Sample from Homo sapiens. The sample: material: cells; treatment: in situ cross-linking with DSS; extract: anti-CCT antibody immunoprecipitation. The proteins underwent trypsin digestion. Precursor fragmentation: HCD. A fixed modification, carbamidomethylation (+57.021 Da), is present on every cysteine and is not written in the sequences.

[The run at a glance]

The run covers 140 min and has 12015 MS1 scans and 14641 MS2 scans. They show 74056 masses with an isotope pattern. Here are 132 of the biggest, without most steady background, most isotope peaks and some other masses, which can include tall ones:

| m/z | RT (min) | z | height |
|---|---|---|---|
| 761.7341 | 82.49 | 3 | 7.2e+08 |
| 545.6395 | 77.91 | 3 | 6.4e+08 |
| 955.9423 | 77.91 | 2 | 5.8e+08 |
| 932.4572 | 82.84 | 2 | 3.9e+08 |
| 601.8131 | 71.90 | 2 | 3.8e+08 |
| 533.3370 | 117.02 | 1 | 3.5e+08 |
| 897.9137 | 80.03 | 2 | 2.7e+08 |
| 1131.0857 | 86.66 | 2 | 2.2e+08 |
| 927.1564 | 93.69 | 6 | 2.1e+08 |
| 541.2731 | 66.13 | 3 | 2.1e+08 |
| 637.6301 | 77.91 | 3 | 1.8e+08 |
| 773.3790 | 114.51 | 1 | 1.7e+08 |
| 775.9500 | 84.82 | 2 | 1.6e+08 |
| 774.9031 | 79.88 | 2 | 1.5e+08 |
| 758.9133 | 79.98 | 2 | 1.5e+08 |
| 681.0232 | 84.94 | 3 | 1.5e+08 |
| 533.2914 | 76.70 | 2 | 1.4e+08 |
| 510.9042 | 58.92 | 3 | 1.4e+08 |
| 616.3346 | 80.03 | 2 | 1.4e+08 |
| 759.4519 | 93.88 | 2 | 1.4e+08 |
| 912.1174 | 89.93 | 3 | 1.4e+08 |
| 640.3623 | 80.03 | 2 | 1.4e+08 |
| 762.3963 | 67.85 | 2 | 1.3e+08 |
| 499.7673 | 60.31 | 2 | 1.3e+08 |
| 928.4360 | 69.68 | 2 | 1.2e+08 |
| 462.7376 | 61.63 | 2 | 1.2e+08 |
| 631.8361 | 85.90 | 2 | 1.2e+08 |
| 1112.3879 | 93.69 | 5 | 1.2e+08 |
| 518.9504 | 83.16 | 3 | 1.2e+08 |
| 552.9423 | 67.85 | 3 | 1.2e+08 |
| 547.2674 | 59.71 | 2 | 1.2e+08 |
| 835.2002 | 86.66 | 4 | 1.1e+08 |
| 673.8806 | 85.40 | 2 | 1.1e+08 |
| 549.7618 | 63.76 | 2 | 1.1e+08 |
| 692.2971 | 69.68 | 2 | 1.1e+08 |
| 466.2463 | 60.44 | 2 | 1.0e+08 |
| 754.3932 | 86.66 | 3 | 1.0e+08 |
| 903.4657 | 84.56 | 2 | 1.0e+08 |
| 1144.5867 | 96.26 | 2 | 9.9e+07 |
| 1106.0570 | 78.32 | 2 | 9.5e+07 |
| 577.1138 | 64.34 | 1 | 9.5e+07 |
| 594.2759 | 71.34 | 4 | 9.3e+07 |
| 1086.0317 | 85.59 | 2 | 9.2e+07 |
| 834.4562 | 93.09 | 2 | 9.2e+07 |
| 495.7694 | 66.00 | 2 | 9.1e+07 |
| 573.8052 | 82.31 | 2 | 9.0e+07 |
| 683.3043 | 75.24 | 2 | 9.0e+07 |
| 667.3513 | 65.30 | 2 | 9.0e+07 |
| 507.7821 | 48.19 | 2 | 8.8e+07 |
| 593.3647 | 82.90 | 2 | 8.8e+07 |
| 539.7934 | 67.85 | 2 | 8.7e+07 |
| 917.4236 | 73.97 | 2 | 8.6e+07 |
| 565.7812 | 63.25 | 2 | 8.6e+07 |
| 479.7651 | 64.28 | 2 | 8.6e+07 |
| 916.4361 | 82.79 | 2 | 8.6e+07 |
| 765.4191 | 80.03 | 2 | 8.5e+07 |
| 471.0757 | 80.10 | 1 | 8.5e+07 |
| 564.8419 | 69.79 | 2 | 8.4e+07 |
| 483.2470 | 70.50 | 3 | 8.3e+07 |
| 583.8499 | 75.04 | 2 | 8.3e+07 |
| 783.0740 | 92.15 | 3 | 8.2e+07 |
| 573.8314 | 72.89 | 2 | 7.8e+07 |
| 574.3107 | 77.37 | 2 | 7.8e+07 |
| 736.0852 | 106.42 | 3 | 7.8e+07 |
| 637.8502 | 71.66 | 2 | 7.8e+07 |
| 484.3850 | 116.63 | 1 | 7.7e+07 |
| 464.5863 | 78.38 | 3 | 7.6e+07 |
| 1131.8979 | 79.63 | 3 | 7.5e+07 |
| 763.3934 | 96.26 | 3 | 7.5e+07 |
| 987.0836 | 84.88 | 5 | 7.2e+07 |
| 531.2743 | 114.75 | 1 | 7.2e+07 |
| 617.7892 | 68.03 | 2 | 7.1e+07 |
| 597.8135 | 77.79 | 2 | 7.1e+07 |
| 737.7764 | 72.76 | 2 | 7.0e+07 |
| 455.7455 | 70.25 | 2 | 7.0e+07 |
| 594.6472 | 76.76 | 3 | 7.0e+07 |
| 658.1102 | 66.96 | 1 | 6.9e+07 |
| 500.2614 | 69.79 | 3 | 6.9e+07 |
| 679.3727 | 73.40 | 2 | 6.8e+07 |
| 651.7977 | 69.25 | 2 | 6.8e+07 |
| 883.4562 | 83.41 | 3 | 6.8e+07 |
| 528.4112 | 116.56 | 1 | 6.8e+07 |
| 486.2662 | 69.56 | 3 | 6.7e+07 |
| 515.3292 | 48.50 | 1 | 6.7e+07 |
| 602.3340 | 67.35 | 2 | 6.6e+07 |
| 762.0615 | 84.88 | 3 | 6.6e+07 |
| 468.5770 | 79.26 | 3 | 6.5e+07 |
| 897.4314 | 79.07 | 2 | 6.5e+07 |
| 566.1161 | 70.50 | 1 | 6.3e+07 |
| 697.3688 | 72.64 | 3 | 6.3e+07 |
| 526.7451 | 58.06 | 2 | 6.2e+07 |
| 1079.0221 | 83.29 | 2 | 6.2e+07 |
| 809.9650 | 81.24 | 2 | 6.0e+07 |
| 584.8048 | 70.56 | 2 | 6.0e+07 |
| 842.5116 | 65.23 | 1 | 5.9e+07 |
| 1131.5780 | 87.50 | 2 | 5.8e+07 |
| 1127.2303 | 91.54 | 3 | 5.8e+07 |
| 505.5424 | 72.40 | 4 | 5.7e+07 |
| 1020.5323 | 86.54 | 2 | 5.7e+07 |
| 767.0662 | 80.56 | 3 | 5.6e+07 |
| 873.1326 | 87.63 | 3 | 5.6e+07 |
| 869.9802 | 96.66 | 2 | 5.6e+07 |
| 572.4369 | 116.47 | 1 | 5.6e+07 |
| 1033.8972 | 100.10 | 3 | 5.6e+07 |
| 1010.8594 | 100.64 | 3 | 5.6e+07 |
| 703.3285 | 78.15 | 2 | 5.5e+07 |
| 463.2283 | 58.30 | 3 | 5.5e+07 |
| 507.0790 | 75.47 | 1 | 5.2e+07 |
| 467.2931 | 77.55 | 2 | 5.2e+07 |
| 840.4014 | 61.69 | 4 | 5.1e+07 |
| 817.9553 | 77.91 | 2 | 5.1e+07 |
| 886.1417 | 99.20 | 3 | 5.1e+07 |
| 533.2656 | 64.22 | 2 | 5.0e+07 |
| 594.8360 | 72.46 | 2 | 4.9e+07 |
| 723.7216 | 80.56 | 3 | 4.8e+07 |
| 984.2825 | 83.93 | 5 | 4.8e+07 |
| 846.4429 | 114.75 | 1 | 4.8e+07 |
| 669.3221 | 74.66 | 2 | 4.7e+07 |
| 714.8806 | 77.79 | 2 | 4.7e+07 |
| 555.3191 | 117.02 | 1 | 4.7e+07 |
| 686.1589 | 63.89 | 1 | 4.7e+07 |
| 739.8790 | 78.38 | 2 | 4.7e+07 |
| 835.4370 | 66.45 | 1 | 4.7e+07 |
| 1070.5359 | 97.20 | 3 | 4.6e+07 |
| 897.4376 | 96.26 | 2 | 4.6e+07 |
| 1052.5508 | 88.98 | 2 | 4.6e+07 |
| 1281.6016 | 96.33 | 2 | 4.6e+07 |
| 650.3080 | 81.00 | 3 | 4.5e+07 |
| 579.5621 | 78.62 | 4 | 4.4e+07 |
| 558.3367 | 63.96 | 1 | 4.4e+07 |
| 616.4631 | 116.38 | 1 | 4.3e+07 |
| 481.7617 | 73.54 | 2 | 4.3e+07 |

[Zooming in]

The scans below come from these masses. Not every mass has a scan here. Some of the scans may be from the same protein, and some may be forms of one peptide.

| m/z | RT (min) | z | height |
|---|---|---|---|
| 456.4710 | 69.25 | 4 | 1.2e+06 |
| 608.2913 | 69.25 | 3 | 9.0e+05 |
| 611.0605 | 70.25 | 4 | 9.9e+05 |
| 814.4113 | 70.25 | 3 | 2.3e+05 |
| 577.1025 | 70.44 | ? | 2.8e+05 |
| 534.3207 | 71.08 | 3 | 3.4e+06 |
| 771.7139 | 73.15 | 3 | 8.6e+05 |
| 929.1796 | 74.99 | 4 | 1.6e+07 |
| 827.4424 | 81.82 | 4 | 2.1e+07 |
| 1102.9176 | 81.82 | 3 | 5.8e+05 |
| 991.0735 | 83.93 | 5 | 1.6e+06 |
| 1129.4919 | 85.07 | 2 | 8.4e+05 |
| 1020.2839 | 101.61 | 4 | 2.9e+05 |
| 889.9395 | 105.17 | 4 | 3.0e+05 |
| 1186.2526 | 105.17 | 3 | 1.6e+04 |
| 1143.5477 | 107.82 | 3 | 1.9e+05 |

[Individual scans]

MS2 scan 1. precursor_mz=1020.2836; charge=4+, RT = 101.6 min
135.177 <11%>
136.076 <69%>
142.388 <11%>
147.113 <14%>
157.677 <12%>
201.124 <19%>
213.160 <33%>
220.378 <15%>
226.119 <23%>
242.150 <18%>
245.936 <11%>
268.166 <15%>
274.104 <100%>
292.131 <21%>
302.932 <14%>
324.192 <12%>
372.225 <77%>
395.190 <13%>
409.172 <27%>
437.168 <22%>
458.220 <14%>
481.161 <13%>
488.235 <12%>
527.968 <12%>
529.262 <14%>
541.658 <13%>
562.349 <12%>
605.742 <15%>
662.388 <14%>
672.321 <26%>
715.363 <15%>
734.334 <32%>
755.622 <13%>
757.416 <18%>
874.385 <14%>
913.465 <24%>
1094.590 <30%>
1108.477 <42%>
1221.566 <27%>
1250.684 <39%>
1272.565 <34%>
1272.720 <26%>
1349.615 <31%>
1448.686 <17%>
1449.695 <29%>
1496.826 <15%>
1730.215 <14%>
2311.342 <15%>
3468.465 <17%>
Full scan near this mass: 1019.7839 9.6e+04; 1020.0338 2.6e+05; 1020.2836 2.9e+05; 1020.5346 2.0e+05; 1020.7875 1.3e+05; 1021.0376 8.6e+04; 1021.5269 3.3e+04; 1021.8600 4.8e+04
Sequence: TGDYPSLSATDIQVLALTYQLEAEFVGVSHLKQEPQK picked at isotope +2 (highly likely)
From: RNA-binding protein NOB1 (NOB1, Q9ULX3)
Fragment matches:
135.177 <11%> = unknown
136.076 <69%> = immonium Y
142.388 <11%> = unknown
147.113 <14%> = y1
157.677 <12%> = unknown
201.124 <19%> = internal SL
213.160 <33%> = internal VL
220.378 <15%> = unknown
226.119 <23%> = internal PQ
242.150 <18%> = internal IQ
245.936 <11%> = unknown
268.166 <15%> = unknown
274.104 <100%> = b3
292.131 <21%> = internal YQ
302.932 <14%> = unknown
324.192 <12%> = unknown
372.225 <77%> = y3
395.190 <13%> = unknown
409.172 <27%> = a4
437.168 <22%> = b4
458.220 <14%> = internal TDIQ
481.161 <13%> = unknown
488.235 <12%> = unknown
527.968 <12%> = unknown
529.262 <14%> = unknown
541.658 <13%> = unknown
562.349 <12%> = unknown
605.742 <15%> = unknown
662.388 <14%> = unknown
672.321 <26%> = unknown
715.363 <15%> = unknown
734.334 <32%> = b7
755.622 <13%> = unknown
757.416 <18%> = y6
874.385 <14%> = b9-H2O
913.465 <24%> = y16++
1094.590 <30%> = y9
1108.477 <42%> = b11
1221.566 <27%> = b12
1250.684 <39%> = y11
1272.565 <34%> = unknown
1272.720 <26%> = unknown
1349.615 <31%> = b13
1448.686 <17%> = b14
1449.695 <29%> = b14 isotope
1496.826 <15%> = y13
1730.215 <14%> = unknown
2311.342 <15%> = unknown
3468.465 <17%> = unknown

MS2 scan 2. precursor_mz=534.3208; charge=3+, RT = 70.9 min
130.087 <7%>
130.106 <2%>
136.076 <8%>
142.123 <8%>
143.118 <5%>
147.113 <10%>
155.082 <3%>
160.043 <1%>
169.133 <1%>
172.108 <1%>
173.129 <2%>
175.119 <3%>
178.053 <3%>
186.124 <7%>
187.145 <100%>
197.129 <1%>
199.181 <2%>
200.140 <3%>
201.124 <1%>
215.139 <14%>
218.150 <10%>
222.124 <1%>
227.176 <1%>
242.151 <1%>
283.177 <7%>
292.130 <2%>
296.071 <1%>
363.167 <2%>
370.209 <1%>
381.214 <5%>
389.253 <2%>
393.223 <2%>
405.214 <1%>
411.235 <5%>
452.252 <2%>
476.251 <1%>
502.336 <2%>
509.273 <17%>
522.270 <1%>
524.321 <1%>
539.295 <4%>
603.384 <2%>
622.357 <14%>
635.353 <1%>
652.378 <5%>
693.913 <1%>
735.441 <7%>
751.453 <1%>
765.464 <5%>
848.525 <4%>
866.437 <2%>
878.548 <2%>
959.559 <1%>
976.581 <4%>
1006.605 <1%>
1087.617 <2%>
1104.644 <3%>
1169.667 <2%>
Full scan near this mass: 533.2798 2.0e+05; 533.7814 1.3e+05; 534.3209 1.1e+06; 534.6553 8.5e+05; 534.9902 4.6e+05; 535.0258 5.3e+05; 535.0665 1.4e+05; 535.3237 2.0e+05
Sequence: TIPGKQQLLIGAYAK (almost certain)
From: T-complex protein 1 subunit eta (CCT7, Q99832)
Fragment matches:
130.087 <7%> = y1-NH3
130.106 <2%> = unknown
136.076 <8%> = immonium Y
142.123 <8%> = unknown
143.118 <5%> = unknown
147.113 <10%> = y1
155.082 <3%> = internal PG
160.043 <1%> = unknown
169.133 <1%> = unknown
172.108 <1%> = unknown
173.129 <2%> = unknown
175.119 <3%> = unknown
178.053 <3%> = unknown
186.124 <7%> = internal GK
187.145 <100%> = a2
197.129 <1%> = b2-H2O
199.181 <2%> = internal LL-CO
200.140 <3%> = y2-H2O
201.124 <1%> = y2-NH3
215.139 <14%> = b2
218.150 <10%> = y2
222.124 <1%> = unknown
227.176 <1%> = internal LL
242.151 <1%> = internal QL
283.177 <7%> = internal PGK
292.130 <2%> = internal GAY
296.071 <1%> = unknown
363.167 <2%> = internal GAYA
370.209 <1%> = internal QQL
381.214 <5%> = y3
389.253 <2%> = unknown
393.223 <2%> = unknown
405.214 <1%> = internal IGAY
411.235 <5%> = internal PGKQ
452.252 <2%> = y4
476.251 <1%> = unknown
502.336 <2%> = unknown
509.273 <17%> = y5
522.270 <1%> = unknown
524.321 <1%> = unknown
539.295 <4%> = internal PGKQQ
603.384 <2%> = unknown
622.357 <14%> = y6
635.353 <1%> = unknown
652.378 <5%> = internal PGKQQL
693.913 <1%> = y13++
735.441 <7%> = y7
751.453 <1%> = unknown
765.464 <5%> = unknown
848.525 <4%> = y8
866.437 <2%> = unknown
878.548 <2%> = unknown
959.559 <1%> = y9-NH3
976.581 <4%> = y9
1006.605 <1%> = unknown
1087.617 <2%> = y10-NH3
1104.644 <3%> = y10
1169.667 <2%> = unknown

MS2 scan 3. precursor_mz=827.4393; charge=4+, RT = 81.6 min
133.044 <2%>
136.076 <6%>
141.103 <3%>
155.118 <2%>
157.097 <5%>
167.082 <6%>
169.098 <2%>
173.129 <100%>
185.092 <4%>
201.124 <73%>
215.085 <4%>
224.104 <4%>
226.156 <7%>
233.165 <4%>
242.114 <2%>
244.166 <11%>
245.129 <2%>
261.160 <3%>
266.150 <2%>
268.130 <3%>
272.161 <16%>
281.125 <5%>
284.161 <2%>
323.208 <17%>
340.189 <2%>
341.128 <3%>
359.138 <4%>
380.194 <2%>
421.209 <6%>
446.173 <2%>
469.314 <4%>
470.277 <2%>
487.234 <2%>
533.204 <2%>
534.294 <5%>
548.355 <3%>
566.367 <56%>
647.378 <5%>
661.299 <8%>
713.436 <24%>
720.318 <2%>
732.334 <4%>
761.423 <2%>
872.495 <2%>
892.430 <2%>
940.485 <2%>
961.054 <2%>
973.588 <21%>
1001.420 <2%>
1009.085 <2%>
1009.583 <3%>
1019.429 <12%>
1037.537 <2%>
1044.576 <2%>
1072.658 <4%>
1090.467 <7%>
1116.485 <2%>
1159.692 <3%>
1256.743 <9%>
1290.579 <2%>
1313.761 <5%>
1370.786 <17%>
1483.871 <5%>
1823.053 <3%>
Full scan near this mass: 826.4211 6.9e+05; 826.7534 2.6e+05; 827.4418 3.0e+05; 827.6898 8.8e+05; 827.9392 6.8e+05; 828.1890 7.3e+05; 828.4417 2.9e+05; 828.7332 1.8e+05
Sequence: TVAPSTCSKPTCPPPELLGGPSVFIFPPKPK (almost certain)
Fragment matches:
133.044 <2%> = immonium C(cam)
136.076 <6%> = unknown
141.103 <3%> = internal AP-CO
155.118 <2%> = unknown
157.097 <5%> = internal PS-CO
167.082 <6%> = internal PS-H2O
169.098 <2%> = internal AP
173.129 <100%> = a2
185.092 <4%> = internal PS
201.124 <73%> = b2
215.085 <4%> = unknown
224.104 <4%> = internal GPS-H2O
226.156 <7%> = y2-H2O
233.165 <4%> = internal FI-CO
242.114 <2%> = internal GPS
244.166 <11%> = y2
245.129 <2%> = internal FP
261.160 <3%> = internal FI
266.150 <2%> = internal PSV-H2O
268.130 <3%> = unknown
272.161 <16%> = b3
281.125 <5%> = unknown
284.161 <2%> = internal PSV
323.208 <17%> = internal PPK
340.189 <2%> = internal PEL
341.128 <3%> = internal PTC-H2O
359.138 <4%> = internal PTC
380.194 <2%> = unknown
421.209 <6%> = internal PPPE
446.173 <2%> = internal PSTC
469.314 <4%> = y4
470.277 <2%> = internal FPPK
487.234 <2%> = internal KPTC
533.204 <2%> = internal PSTCS
534.294 <5%> = internal PPPEL
548.355 <3%> = unknown
566.367 <56%> = y5
647.378 <5%> = internal PPPELL
661.299 <8%> = internal PSTCSK
713.436 <24%> = y6
720.318 <2%> = unknown
732.334 <4%> = unknown
761.423 <2%> = unknown
872.495 <2%> = unknown
892.430 <2%> = unknown
940.485 <2%> = unknown
961.054 <2%> = unknown
973.588 <21%> = y8
1001.420 <2%> = unknown
1009.085 <2%> = y19++
1009.583 <3%> = y19++ isotope
1019.429 <12%> = unknown
1037.537 <2%> = unknown
1044.576 <2%> = unknown
1072.658 <4%> = y9
1090.467 <7%> = unknown
1116.485 <2%> = unknown
1159.692 <3%> = y10
1256.743 <9%> = y11
1290.579 <2%> = b12
1313.761 <5%> = y12
1370.786 <17%> = y13
1483.871 <5%> = y14
1823.053 <3%> = y17

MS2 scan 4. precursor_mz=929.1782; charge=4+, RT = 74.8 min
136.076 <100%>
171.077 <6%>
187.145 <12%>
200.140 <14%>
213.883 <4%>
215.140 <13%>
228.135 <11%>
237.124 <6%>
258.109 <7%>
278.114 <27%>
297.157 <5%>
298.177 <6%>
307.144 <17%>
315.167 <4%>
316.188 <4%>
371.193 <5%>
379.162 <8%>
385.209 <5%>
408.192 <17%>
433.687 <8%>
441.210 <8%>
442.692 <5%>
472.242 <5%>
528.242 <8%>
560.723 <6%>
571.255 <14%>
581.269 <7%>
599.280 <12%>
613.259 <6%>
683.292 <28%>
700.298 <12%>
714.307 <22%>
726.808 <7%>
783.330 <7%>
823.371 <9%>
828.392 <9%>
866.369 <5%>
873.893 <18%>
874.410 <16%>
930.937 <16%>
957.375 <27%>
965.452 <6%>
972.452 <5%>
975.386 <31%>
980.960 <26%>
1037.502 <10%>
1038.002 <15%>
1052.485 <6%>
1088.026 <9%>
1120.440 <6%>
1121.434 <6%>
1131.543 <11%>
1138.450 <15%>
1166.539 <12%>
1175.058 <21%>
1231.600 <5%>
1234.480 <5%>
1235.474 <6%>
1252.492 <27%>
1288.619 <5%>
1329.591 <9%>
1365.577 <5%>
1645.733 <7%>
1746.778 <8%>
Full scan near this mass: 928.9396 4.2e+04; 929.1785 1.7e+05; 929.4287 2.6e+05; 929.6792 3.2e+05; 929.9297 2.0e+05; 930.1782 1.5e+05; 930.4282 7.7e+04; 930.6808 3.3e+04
Sequence: TPQNSADCTYNLSSTLTLTSTQYNSHKEYTCK (almost certain)
Fragment matches:
136.076 <100%> = immonium Y
171.077 <6%> = unknown
187.145 <12%> = internal TL-CO
200.140 <14%> = internal NL-CO
213.883 <4%> = unknown
215.140 <13%> = internal TL
228.135 <11%> = internal NL
237.124 <6%> = unknown
258.109 <7%> = unknown
278.114 <27%> = internal YN
297.157 <5%> = internal NLS-H2O
298.177 <6%> = internal TLT-H2O
307.144 <17%> = y2
315.167 <4%> = internal NLS
316.188 <4%> = internal TLT
371.193 <5%> = unknown
379.162 <8%> = internal TYN
385.209 <5%> = unknown
408.192 <17%> = y3
433.687 <8%> = unknown
441.210 <8%> = b4
442.692 <5%> = unknown
472.242 <5%> = unknown
528.242 <8%> = b5
560.723 <6%> = unknown
571.255 <14%> = y4
581.269 <7%> = b6-H2O
599.280 <12%> = b6
613.259 <6%> = internal PQNSAD
683.292 <28%> = unknown
700.298 <12%> = y5
714.307 <22%> = b7
726.808 <7%> = unknown
783.330 <7%> = unknown
823.371 <9%> = y13++
828.392 <9%> = y6
866.369 <5%> = unknown
873.893 <18%> = y14++
874.410 <16%> = unknown
930.937 <16%> = unknown
957.375 <27%> = b9-H2O
965.452 <6%> = y7
972.452 <5%> = y16-NH3++
975.386 <31%> = b9
980.960 <26%> = y16++
1037.502 <10%> = y17++
1038.002 <15%> = y17++ isotope
1052.485 <6%> = y8
1088.026 <9%> = y18++
1120.440 <6%> = b10-H2O
1121.434 <6%> = b10-H2O isotope
1131.543 <11%> = y19++
1138.450 <15%> = b10
1166.539 <12%> = y9
1175.058 <21%> = y20++
1231.600 <5%> = y21++
1234.480 <5%> = b11-H2O
1235.474 <6%> = b11-NH3
1252.492 <27%> = b11
1288.619 <5%> = y22++
1329.591 <9%> = y10
1365.577 <5%> = b12
1645.733 <7%> = y13
1746.778 <8%> = y14

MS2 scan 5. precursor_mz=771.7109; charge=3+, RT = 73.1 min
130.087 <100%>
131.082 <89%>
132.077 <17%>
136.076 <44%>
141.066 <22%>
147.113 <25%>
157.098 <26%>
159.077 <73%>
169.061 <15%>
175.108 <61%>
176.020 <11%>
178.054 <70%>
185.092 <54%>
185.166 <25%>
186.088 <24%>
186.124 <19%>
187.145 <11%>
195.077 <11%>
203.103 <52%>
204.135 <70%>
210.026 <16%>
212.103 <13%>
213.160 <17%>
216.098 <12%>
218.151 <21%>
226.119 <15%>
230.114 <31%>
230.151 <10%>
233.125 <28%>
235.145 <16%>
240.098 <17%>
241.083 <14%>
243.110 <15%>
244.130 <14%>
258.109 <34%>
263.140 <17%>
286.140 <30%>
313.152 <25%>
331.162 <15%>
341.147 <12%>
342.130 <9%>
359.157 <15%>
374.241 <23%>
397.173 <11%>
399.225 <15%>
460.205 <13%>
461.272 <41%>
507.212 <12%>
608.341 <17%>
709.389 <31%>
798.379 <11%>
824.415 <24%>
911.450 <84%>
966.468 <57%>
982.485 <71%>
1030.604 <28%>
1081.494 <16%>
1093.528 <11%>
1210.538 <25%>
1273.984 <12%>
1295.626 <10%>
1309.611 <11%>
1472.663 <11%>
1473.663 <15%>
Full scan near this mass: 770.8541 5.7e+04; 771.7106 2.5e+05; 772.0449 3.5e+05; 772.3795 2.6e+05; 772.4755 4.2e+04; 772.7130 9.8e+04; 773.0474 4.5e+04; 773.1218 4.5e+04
Sequence: TTQETIDKTANQASDTFSGIGK (almost certain)
From: Adipogenesis regulatory factor (ADIRF, Q15847)
Fragment matches:
130.087 <100%> = y1-NH3
131.082 <89%> = internal AS-CO
132.077 <17%> = unknown
136.076 <44%> = unknown
141.066 <22%> = internal AS-H2O
147.113 <25%> = y1
157.098 <26%> = unknown
159.077 <73%> = internal AS
169.061 <15%> = unknown
175.108 <61%> = a2
176.020 <11%> = unknown
178.054 <70%> = unknown
185.092 <54%> = b2-H2O
185.166 <25%> = unknown
186.088 <24%> = internal AN
186.124 <19%> = y2-H2O
187.145 <11%> = unknown
195.077 <11%> = unknown
203.103 <52%> = b2
204.135 <70%> = y2
210.026 <16%> = unknown
212.103 <13%> = internal TQ-H2O
213.160 <17%> = unknown
216.098 <12%> = unknown
218.151 <21%> = unknown
226.119 <15%> = unknown
230.114 <31%> = internal TQ
230.151 <10%> = internal KT
233.125 <28%> = unknown
235.145 <16%> = unknown
240.098 <17%> = internal QE-H2O
241.083 <14%> = unknown
243.110 <15%> = internal NQ
244.130 <14%> = internal DK
258.109 <34%> = internal QE
263.140 <17%> = unknown
286.140 <30%> = unknown
313.152 <25%> = b3-H2O
331.162 <15%> = b3
341.147 <12%> = internal TQE-H2O
342.130 <9%> = unknown
359.157 <15%> = internal TQE
374.241 <23%> = y4
397.173 <11%> = unknown
399.225 <15%> = unknown
460.205 <13%> = b4
461.272 <41%> = y5
507.212 <12%> = unknown
608.341 <17%> = y6
709.389 <31%> = y7
798.379 <11%> = unknown
824.415 <24%> = y8
911.450 <84%> = y9
966.468 <57%> = unknown
982.485 <71%> = y10
1030.604 <28%> = unknown
1081.494 <16%> = unknown
1093.528 <11%> = y11-NH3
1210.538 <25%> = unknown
1273.984 <12%> = unknown
1295.626 <10%> = y13
1309.611 <11%> = unknown
1472.663 <11%> = unknown
1473.663 <15%> = unknown

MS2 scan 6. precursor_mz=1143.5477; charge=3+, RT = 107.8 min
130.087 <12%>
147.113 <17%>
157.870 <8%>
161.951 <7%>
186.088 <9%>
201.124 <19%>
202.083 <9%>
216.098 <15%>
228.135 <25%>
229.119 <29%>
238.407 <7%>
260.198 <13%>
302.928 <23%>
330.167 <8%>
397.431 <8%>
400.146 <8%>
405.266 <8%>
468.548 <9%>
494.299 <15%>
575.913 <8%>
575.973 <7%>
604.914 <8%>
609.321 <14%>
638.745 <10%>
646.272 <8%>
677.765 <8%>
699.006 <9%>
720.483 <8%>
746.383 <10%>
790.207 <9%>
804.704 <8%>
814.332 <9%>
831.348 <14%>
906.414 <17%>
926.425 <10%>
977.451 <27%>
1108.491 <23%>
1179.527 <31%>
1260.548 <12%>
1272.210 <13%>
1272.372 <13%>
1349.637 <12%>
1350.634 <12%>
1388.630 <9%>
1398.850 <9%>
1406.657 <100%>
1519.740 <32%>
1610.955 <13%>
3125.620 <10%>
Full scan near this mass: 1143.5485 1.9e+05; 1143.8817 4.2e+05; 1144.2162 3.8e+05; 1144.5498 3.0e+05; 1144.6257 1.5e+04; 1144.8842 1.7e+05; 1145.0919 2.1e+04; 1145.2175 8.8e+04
Sequence: LDTNSDGQLDFSEFLNLIGGLAMACHDSFLK (almost certain)
From: Protein S100-A11 (S100A11, P31949)
Fragment matches:
130.087 <12%> = y1-NH3
147.113 <17%> = y1
157.870 <8%> = unknown
161.951 <7%> = unknown
186.088 <9%> = internal GQ
201.124 <19%> = a2
202.083 <9%> = internal NS
216.098 <15%> = internal TN
228.135 <25%> = internal LN
229.119 <29%> = b2
238.407 <7%> = unknown
260.198 <13%> = y2
302.928 <23%> = unknown
330.167 <8%> = b3
397.431 <8%> = unknown
400.146 <8%> = unknown
405.266 <8%> = unknown
468.548 <9%> = unknown
494.299 <15%> = y4
575.913 <8%> = unknown
575.973 <7%> = unknown
604.914 <8%> = unknown
609.321 <14%> = y5
638.745 <10%> = unknown
646.272 <8%> = b6
677.765 <8%> = unknown
699.006 <9%> = unknown
720.483 <8%> = unknown
746.383 <10%> = y6
790.207 <9%> = unknown
804.704 <8%> = unknown
814.332 <9%> = b8-NH3
831.348 <14%> = b8
906.414 <17%> = y7
926.425 <10%> = b9-H2O
977.451 <27%> = y8
1108.491 <23%> = y9
1179.527 <31%> = y10
1260.548 <12%> = unknown
1272.210 <13%> = unknown
1272.372 <13%> = unknown
1349.637 <12%> = y12
1350.634 <12%> = y12 isotope
1388.630 <9%> = unknown
1398.850 <9%> = unknown
1406.657 <100%> = y13
1519.740 <32%> = y14
1610.955 <13%> = unknown
3125.620 <10%> = unknown

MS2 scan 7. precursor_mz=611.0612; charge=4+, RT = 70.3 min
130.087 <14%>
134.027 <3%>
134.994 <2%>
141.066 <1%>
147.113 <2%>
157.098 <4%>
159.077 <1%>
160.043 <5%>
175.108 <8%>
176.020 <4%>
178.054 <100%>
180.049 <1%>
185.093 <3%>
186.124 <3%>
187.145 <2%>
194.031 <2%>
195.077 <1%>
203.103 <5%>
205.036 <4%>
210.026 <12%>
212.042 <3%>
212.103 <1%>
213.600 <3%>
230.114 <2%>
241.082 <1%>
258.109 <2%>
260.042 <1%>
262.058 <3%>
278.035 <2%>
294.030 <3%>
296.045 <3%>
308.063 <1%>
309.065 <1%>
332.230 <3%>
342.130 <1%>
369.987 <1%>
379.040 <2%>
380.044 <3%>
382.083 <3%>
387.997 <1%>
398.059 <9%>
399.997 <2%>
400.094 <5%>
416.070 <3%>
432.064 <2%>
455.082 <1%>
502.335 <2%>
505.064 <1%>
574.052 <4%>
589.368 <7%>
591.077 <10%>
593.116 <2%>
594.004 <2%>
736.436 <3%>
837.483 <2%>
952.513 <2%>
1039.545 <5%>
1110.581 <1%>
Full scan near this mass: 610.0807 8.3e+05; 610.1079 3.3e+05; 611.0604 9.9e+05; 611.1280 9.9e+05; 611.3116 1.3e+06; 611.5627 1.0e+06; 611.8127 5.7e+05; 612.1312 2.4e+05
Against scan 5, this peptide measures about 128.10 Da heavier. Recurring here: that scan's b2 and y1. Moved by the same mass: scan 5's y2 to 332.230 (y3 here), y4 to 502.335 (y5 here), y5 to 589.368 (y6 here), y6 to 736.436 (y7 here), y7 to 837.483 (y8 here).
Sequence: TTQETIDKTANQASDTFSGIGKK (highly likely)
From: Adipogenesis regulatory factor (ADIRF, Q15847)
Fragment matches:
130.087 <14%> = y1-NH3
134.027 <3%> = unknown
134.994 <2%> = unknown
141.066 <1%> = unknown
147.113 <2%> = y1
157.098 <4%> = unknown
159.077 <1%> = unknown
160.043 <5%> = unknown
175.108 <8%> = a2
176.020 <4%> = unknown
178.054 <100%> = unknown
180.049 <1%> = unknown
185.093 <3%> = b2-H2O
186.124 <3%> = unknown
187.145 <2%> = unknown
194.031 <2%> = unknown
195.077 <1%> = unknown
203.103 <5%> = b2
205.036 <4%> = unknown
210.026 <12%> = unknown
212.042 <3%> = unknown
212.103 <1%> = unknown
213.600 <3%> = unknown
230.114 <2%> = unknown
241.082 <1%> = unknown
258.109 <2%> = unknown
260.042 <1%> = unknown
262.058 <3%> = unknown
278.035 <2%> = unknown
294.030 <3%> = unknown
296.045 <3%> = unknown
308.063 <1%> = unknown
309.065 <1%> = unknown
332.230 <3%> = y3
342.130 <1%> = unknown
369.987 <1%> = unknown
379.040 <2%> = unknown
380.044 <3%> = unknown
382.083 <3%> = unknown
387.997 <1%> = unknown
398.059 <9%> = unknown
399.997 <2%> = unknown
400.094 <5%> = unknown
416.070 <3%> = unknown
432.064 <2%> = unknown
455.082 <1%> = unknown
502.335 <2%> = y5
505.064 <1%> = unknown
574.052 <4%> = unknown
589.368 <7%> = y6
591.077 <10%> = unknown
593.116 <2%> = unknown
594.004 <2%> = unknown
736.436 <3%> = y7
837.483 <2%> = y8
952.513 <2%> = y9
1039.545 <5%> = y10
1110.581 <1%> = y11

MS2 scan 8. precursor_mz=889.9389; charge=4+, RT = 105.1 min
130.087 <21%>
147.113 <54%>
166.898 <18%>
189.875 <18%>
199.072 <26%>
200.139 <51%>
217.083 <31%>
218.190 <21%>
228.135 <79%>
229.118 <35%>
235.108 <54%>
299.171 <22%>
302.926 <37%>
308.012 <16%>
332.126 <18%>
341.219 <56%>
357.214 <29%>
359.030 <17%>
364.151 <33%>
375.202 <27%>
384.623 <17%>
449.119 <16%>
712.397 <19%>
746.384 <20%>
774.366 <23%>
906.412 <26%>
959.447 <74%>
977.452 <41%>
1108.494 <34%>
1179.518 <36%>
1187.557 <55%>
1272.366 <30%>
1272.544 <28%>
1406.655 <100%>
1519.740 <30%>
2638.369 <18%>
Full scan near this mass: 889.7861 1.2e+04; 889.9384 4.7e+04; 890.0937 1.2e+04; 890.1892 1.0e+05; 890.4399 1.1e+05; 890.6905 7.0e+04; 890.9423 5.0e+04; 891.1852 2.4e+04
Compared with scan 6, this peptide measures about 128.11 Da heavier. The peaks in common include that scan's y1, y6, y7, y8, y9, y10, y13 and y14. Shifted by that mass: that scan's b6 to 774.366 (b7 here), b8 to 959.447 (b9 here).
Sequence: KLDTNSDGQLDFSEFLNLIGGLAMACHDSFLK (highly likely)
From: Protein S100-A11 (S100A11, P31949)
Fragment matches:
130.087 <21%> = y1-NH3
147.113 <54%> = y1
166.898 <18%> = unknown
189.875 <18%> = unknown
199.072 <26%> = internal DT-H2O
200.139 <51%> = internal LN-CO
217.083 <31%> = internal DT
218.190 <21%> = unknown
228.135 <79%> = internal LN
229.118 <35%> = internal LD
235.108 <54%> = internal FS
299.171 <22%> = internal GQL
302.926 <37%> = unknown
308.012 <16%> = unknown
332.126 <18%> = unknown
341.219 <56%> = internal LNL
357.214 <29%> = b3
359.030 <17%> = unknown
364.151 <33%> = internal FSE
375.202 <27%> = internal FLN
384.623 <17%> = unknown
449.119 <16%> = unknown
712.397 <19%> = unknown
746.384 <20%> = y6
774.366 <23%> = b7
906.412 <26%> = y7
959.447 <74%> = b9
977.452 <41%> = y8
1108.494 <34%> = y9
1179.518 <36%> = y10
1187.557 <55%> = b11
1272.366 <30%> = unknown
1272.544 <28%> = unknown
1406.655 <100%> = y13
1519.740 <30%> = y14
2638.369 <18%> = unknown

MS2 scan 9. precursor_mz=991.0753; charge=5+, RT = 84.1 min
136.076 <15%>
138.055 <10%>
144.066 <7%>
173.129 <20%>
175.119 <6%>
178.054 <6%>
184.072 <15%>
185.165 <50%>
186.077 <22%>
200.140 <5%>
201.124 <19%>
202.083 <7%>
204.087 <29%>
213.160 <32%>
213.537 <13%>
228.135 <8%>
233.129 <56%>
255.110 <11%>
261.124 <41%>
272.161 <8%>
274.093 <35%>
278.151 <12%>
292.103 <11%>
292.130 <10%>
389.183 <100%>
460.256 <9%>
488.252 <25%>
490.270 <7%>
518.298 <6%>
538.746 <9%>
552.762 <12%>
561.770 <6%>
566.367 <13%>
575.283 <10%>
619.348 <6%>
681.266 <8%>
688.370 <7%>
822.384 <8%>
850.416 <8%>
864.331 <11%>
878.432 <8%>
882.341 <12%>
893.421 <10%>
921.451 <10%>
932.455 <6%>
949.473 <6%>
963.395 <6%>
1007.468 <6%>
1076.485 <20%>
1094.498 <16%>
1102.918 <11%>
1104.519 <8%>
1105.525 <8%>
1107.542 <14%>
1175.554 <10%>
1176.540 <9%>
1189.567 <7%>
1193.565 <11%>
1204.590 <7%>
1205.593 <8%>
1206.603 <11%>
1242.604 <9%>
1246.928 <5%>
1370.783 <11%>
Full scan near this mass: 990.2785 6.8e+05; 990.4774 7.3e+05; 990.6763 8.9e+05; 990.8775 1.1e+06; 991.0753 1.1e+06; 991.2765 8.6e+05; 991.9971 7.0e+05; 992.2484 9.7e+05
Sequence: not identified

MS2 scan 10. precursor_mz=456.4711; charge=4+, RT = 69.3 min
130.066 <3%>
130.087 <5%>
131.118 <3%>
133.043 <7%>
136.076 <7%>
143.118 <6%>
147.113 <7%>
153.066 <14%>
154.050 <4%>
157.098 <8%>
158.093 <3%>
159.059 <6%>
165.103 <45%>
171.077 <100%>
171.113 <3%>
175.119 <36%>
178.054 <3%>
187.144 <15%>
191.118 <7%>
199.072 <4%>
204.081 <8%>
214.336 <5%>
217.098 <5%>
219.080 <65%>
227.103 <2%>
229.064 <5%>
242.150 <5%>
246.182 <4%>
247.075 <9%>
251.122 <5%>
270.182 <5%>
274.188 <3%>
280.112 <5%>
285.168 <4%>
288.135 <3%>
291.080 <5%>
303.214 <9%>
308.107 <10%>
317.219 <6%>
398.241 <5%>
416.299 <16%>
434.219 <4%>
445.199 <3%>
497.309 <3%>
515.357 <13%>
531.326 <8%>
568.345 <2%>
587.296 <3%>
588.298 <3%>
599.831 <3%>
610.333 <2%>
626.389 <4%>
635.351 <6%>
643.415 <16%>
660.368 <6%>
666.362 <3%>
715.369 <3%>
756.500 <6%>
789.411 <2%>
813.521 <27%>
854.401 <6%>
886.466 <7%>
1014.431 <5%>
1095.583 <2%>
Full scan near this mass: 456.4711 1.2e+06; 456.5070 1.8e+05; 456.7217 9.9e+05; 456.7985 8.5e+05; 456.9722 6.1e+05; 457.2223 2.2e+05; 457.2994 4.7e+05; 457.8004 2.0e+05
Sequence: DMFCAGRVPEEDLKR (almost certain)
From: T-complex protein 1 subunit eta (CCT7, Q99832)
Fragment matches:
130.066 <3%> = unknown
130.087 <5%> = unknown
131.118 <3%> = unknown
133.043 <7%> = immonium C(cam)
136.076 <7%> = unknown
143.118 <6%> = unknown
147.113 <7%> = unknown
153.066 <14%> = unknown
154.050 <4%> = unknown
157.098 <8%> = unknown
158.093 <3%> = y1-NH3
159.059 <6%> = unknown
165.103 <45%> = unknown
171.077 <100%> = unknown
171.113 <3%> = unknown
175.119 <36%> = y1
178.054 <3%> = unknown
187.144 <15%> = unknown
191.118 <7%> = unknown
199.072 <4%> = unknown
204.081 <8%> = unknown
214.336 <5%> = unknown
217.098 <5%> = unknown
219.080 <65%> = a2
227.103 <2%> = unknown
229.064 <5%> = b2-H2O
242.150 <5%> = unknown
246.182 <4%> = unknown
247.075 <9%> = b2
251.122 <5%> = unknown
270.182 <5%> = unknown
274.188 <3%> = unknown
280.112 <5%> = unknown
285.168 <4%> = internal AGR
288.135 <3%> = unknown
291.080 <5%> = unknown
303.214 <9%> = y2
308.107 <10%> = unknown
317.219 <6%> = unknown
398.241 <5%> = unknown
416.299 <16%> = y3
434.219 <4%> = unknown
445.199 <3%> = internal CAGR
497.309 <3%> = unknown
515.357 <13%> = unknown
531.326 <8%> = y4
568.345 <2%> = unknown
587.296 <3%> = unknown
588.298 <3%> = unknown
599.831 <3%> = y10++
610.333 <2%> = unknown
626.389 <4%> = unknown
635.351 <6%> = y11++
643.415 <16%> = unknown
660.368 <6%> = y5
666.362 <3%> = unknown
715.369 <3%> = y12++
756.500 <6%> = unknown
789.411 <2%> = y6
813.521 <27%> = unknown
854.401 <6%> = unknown
886.466 <7%> = y7
1014.431 <5%> = unknown
1095.583 <2%> = unknown

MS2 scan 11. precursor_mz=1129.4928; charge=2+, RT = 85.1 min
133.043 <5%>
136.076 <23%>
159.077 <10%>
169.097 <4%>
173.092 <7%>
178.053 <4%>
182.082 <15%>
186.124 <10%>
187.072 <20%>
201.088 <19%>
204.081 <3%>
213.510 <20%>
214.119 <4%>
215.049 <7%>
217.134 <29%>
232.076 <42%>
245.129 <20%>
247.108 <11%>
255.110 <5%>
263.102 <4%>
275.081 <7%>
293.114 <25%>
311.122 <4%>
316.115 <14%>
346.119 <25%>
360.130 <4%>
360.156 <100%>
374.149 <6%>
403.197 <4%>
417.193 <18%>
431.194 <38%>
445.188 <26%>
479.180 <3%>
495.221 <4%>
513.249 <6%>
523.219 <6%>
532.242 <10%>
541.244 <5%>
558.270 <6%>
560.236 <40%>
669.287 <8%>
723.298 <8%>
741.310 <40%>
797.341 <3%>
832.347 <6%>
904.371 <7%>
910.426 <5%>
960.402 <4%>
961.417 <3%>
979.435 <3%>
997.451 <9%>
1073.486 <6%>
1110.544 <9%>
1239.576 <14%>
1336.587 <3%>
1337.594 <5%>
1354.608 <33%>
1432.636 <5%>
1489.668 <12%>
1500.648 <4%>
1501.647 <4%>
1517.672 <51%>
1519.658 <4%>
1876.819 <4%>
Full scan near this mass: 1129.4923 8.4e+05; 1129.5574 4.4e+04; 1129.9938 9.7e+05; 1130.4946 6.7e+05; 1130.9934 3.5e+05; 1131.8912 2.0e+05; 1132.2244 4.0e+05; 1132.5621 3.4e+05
Sequence: ACNVLQSSHLEDYPFN(deam)AEY (highly likely)
From: Aldo-keto reductase family 1 member B10 (AKR1B10, O60218)
Fragment matches:
133.043 <5%> = immonium C(cam)
136.076 <23%> = immonium Y
159.077 <10%> = internal N(deam)A-CO
169.097 <4%> = unknown
173.092 <7%> = internal AE-CO
178.053 <4%> = unknown
182.082 <15%> = y1
186.124 <10%> = internal NV-CO
187.072 <20%> = internal N(deam)A
201.088 <19%> = internal AE
204.081 <3%> = a2
213.510 <20%> = unknown
214.119 <4%> = internal NV
215.049 <7%> = unknown
217.134 <29%> = internal PF-CO
232.076 <42%> = b2
245.129 <20%> = internal PF
247.108 <11%> = unknown
255.110 <5%> = unknown
263.102 <4%> = internal FN(deam)
275.081 <7%> = internal CN
293.114 <25%> = y2-H2O
311.122 <4%> = y2
316.115 <14%> = internal N(deam)AE
346.119 <25%> = b3
360.130 <4%> = unknown
360.156 <100%> = internal PFN(deam)
374.149 <6%> = internal CNV
403.197 <4%> = unknown
417.193 <18%> = a4
431.194 <38%> = internal PFN(deam)A
445.188 <26%> = b4
479.180 <3%> = y4-H2O
495.221 <4%> = internal HLED
513.249 <6%> = unknown
523.219 <6%> = internal DYPF
532.242 <10%> = unknown
541.244 <5%> = b5-NH3
558.270 <6%> = b5
560.236 <40%> = internal PFN(deam)AE
669.287 <8%> = b12-NH3++
723.298 <8%> = y6-H2O
741.310 <40%> = y6
797.341 <3%> = unknown
832.347 <6%> = unknown
904.371 <7%> = y7
910.426 <5%> = unknown
960.402 <4%> = unknown
961.417 <3%> = unknown
979.435 <3%> = b9-H2O
997.451 <9%> = b9
1073.486 <6%> = unknown
1110.544 <9%> = b10
1239.576 <14%> = b11
1336.587 <3%> = b12-H2O
1337.594 <5%> = b12-NH3
1354.608 <33%> = b12
1432.636 <5%> = unknown
1489.668 <12%> = a13
1500.648 <4%> = b13-NH3
1501.647 <4%> = b13-NH3 isotope
1517.672 <51%> = b13
1519.658 <4%> = unknown
1876.819 <4%> = b16

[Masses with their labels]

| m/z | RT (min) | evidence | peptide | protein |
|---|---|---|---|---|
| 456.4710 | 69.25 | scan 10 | DMFCAGRVPEEDLKR | CCT7 |
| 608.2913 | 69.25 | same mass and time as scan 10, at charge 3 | DMFCAGRVPEEDLKR | CCT7 |
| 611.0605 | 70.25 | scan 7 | TTQETIDKTANQASDTFSGIGKK | ADIRF |
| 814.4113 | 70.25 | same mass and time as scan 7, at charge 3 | TTQETIDKTANQASDTFSGIGKK | ADIRF |
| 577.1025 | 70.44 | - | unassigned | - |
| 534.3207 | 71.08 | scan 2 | TIPGKQQLLIGAYAK | CCT7 |
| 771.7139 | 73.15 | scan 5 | TTQETIDKTANQASDTFSGIGK | ADIRF |
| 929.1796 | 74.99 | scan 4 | TPQNSADCTYNLSSTLTLTSTQYNSHKEYTCK | - |
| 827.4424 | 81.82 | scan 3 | TVAPSTCSKPTCPPPELLGGPSVFIFPPKPK | - |
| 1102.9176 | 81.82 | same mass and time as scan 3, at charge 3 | TVAPSTCSKPTCPPPELLGGPSVFIFPPKPK | - |
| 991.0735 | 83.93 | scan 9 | unassigned | - |
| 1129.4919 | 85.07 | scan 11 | ACNVLQSSHLEDYPFN(deam)AEY | AKR1B10 |
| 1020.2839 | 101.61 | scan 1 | TGDYPSLSATDIQVLALTYQLEAEFVGVSHLKQEPQK picked at isotope +2 | NOB1 |
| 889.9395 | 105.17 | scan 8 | KLDTNSDGQLDFSEFLNLIGGLAMACHDSFLK | S100A11 |
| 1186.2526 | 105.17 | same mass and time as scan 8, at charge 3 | KLDTNSDGQLDFSEFLNLIGGLAMACHDSFLK | S100A11 |
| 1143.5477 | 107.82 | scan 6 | LDTNSDGQLDFSEFLNLIGGLAMACHDSFLK | S100A11 |

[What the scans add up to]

- Scans 2 and 10: 2 peptides of T-complex protein 1 subunit eta (CCT7, Q99832). These scans cover residues 307-321 and 426-440 of its 543 residues.
- Scans 5 and 7: 2 peptides of Adipogenesis regulatory factor (ADIRF, Q15847). These scans cover residues 49-71 of its 76 residues.
- Scans 6 and 8: 2 peptides of Protein S100-A11 (S100A11, P31949). These scans cover residues 66-97 of its 105 residues.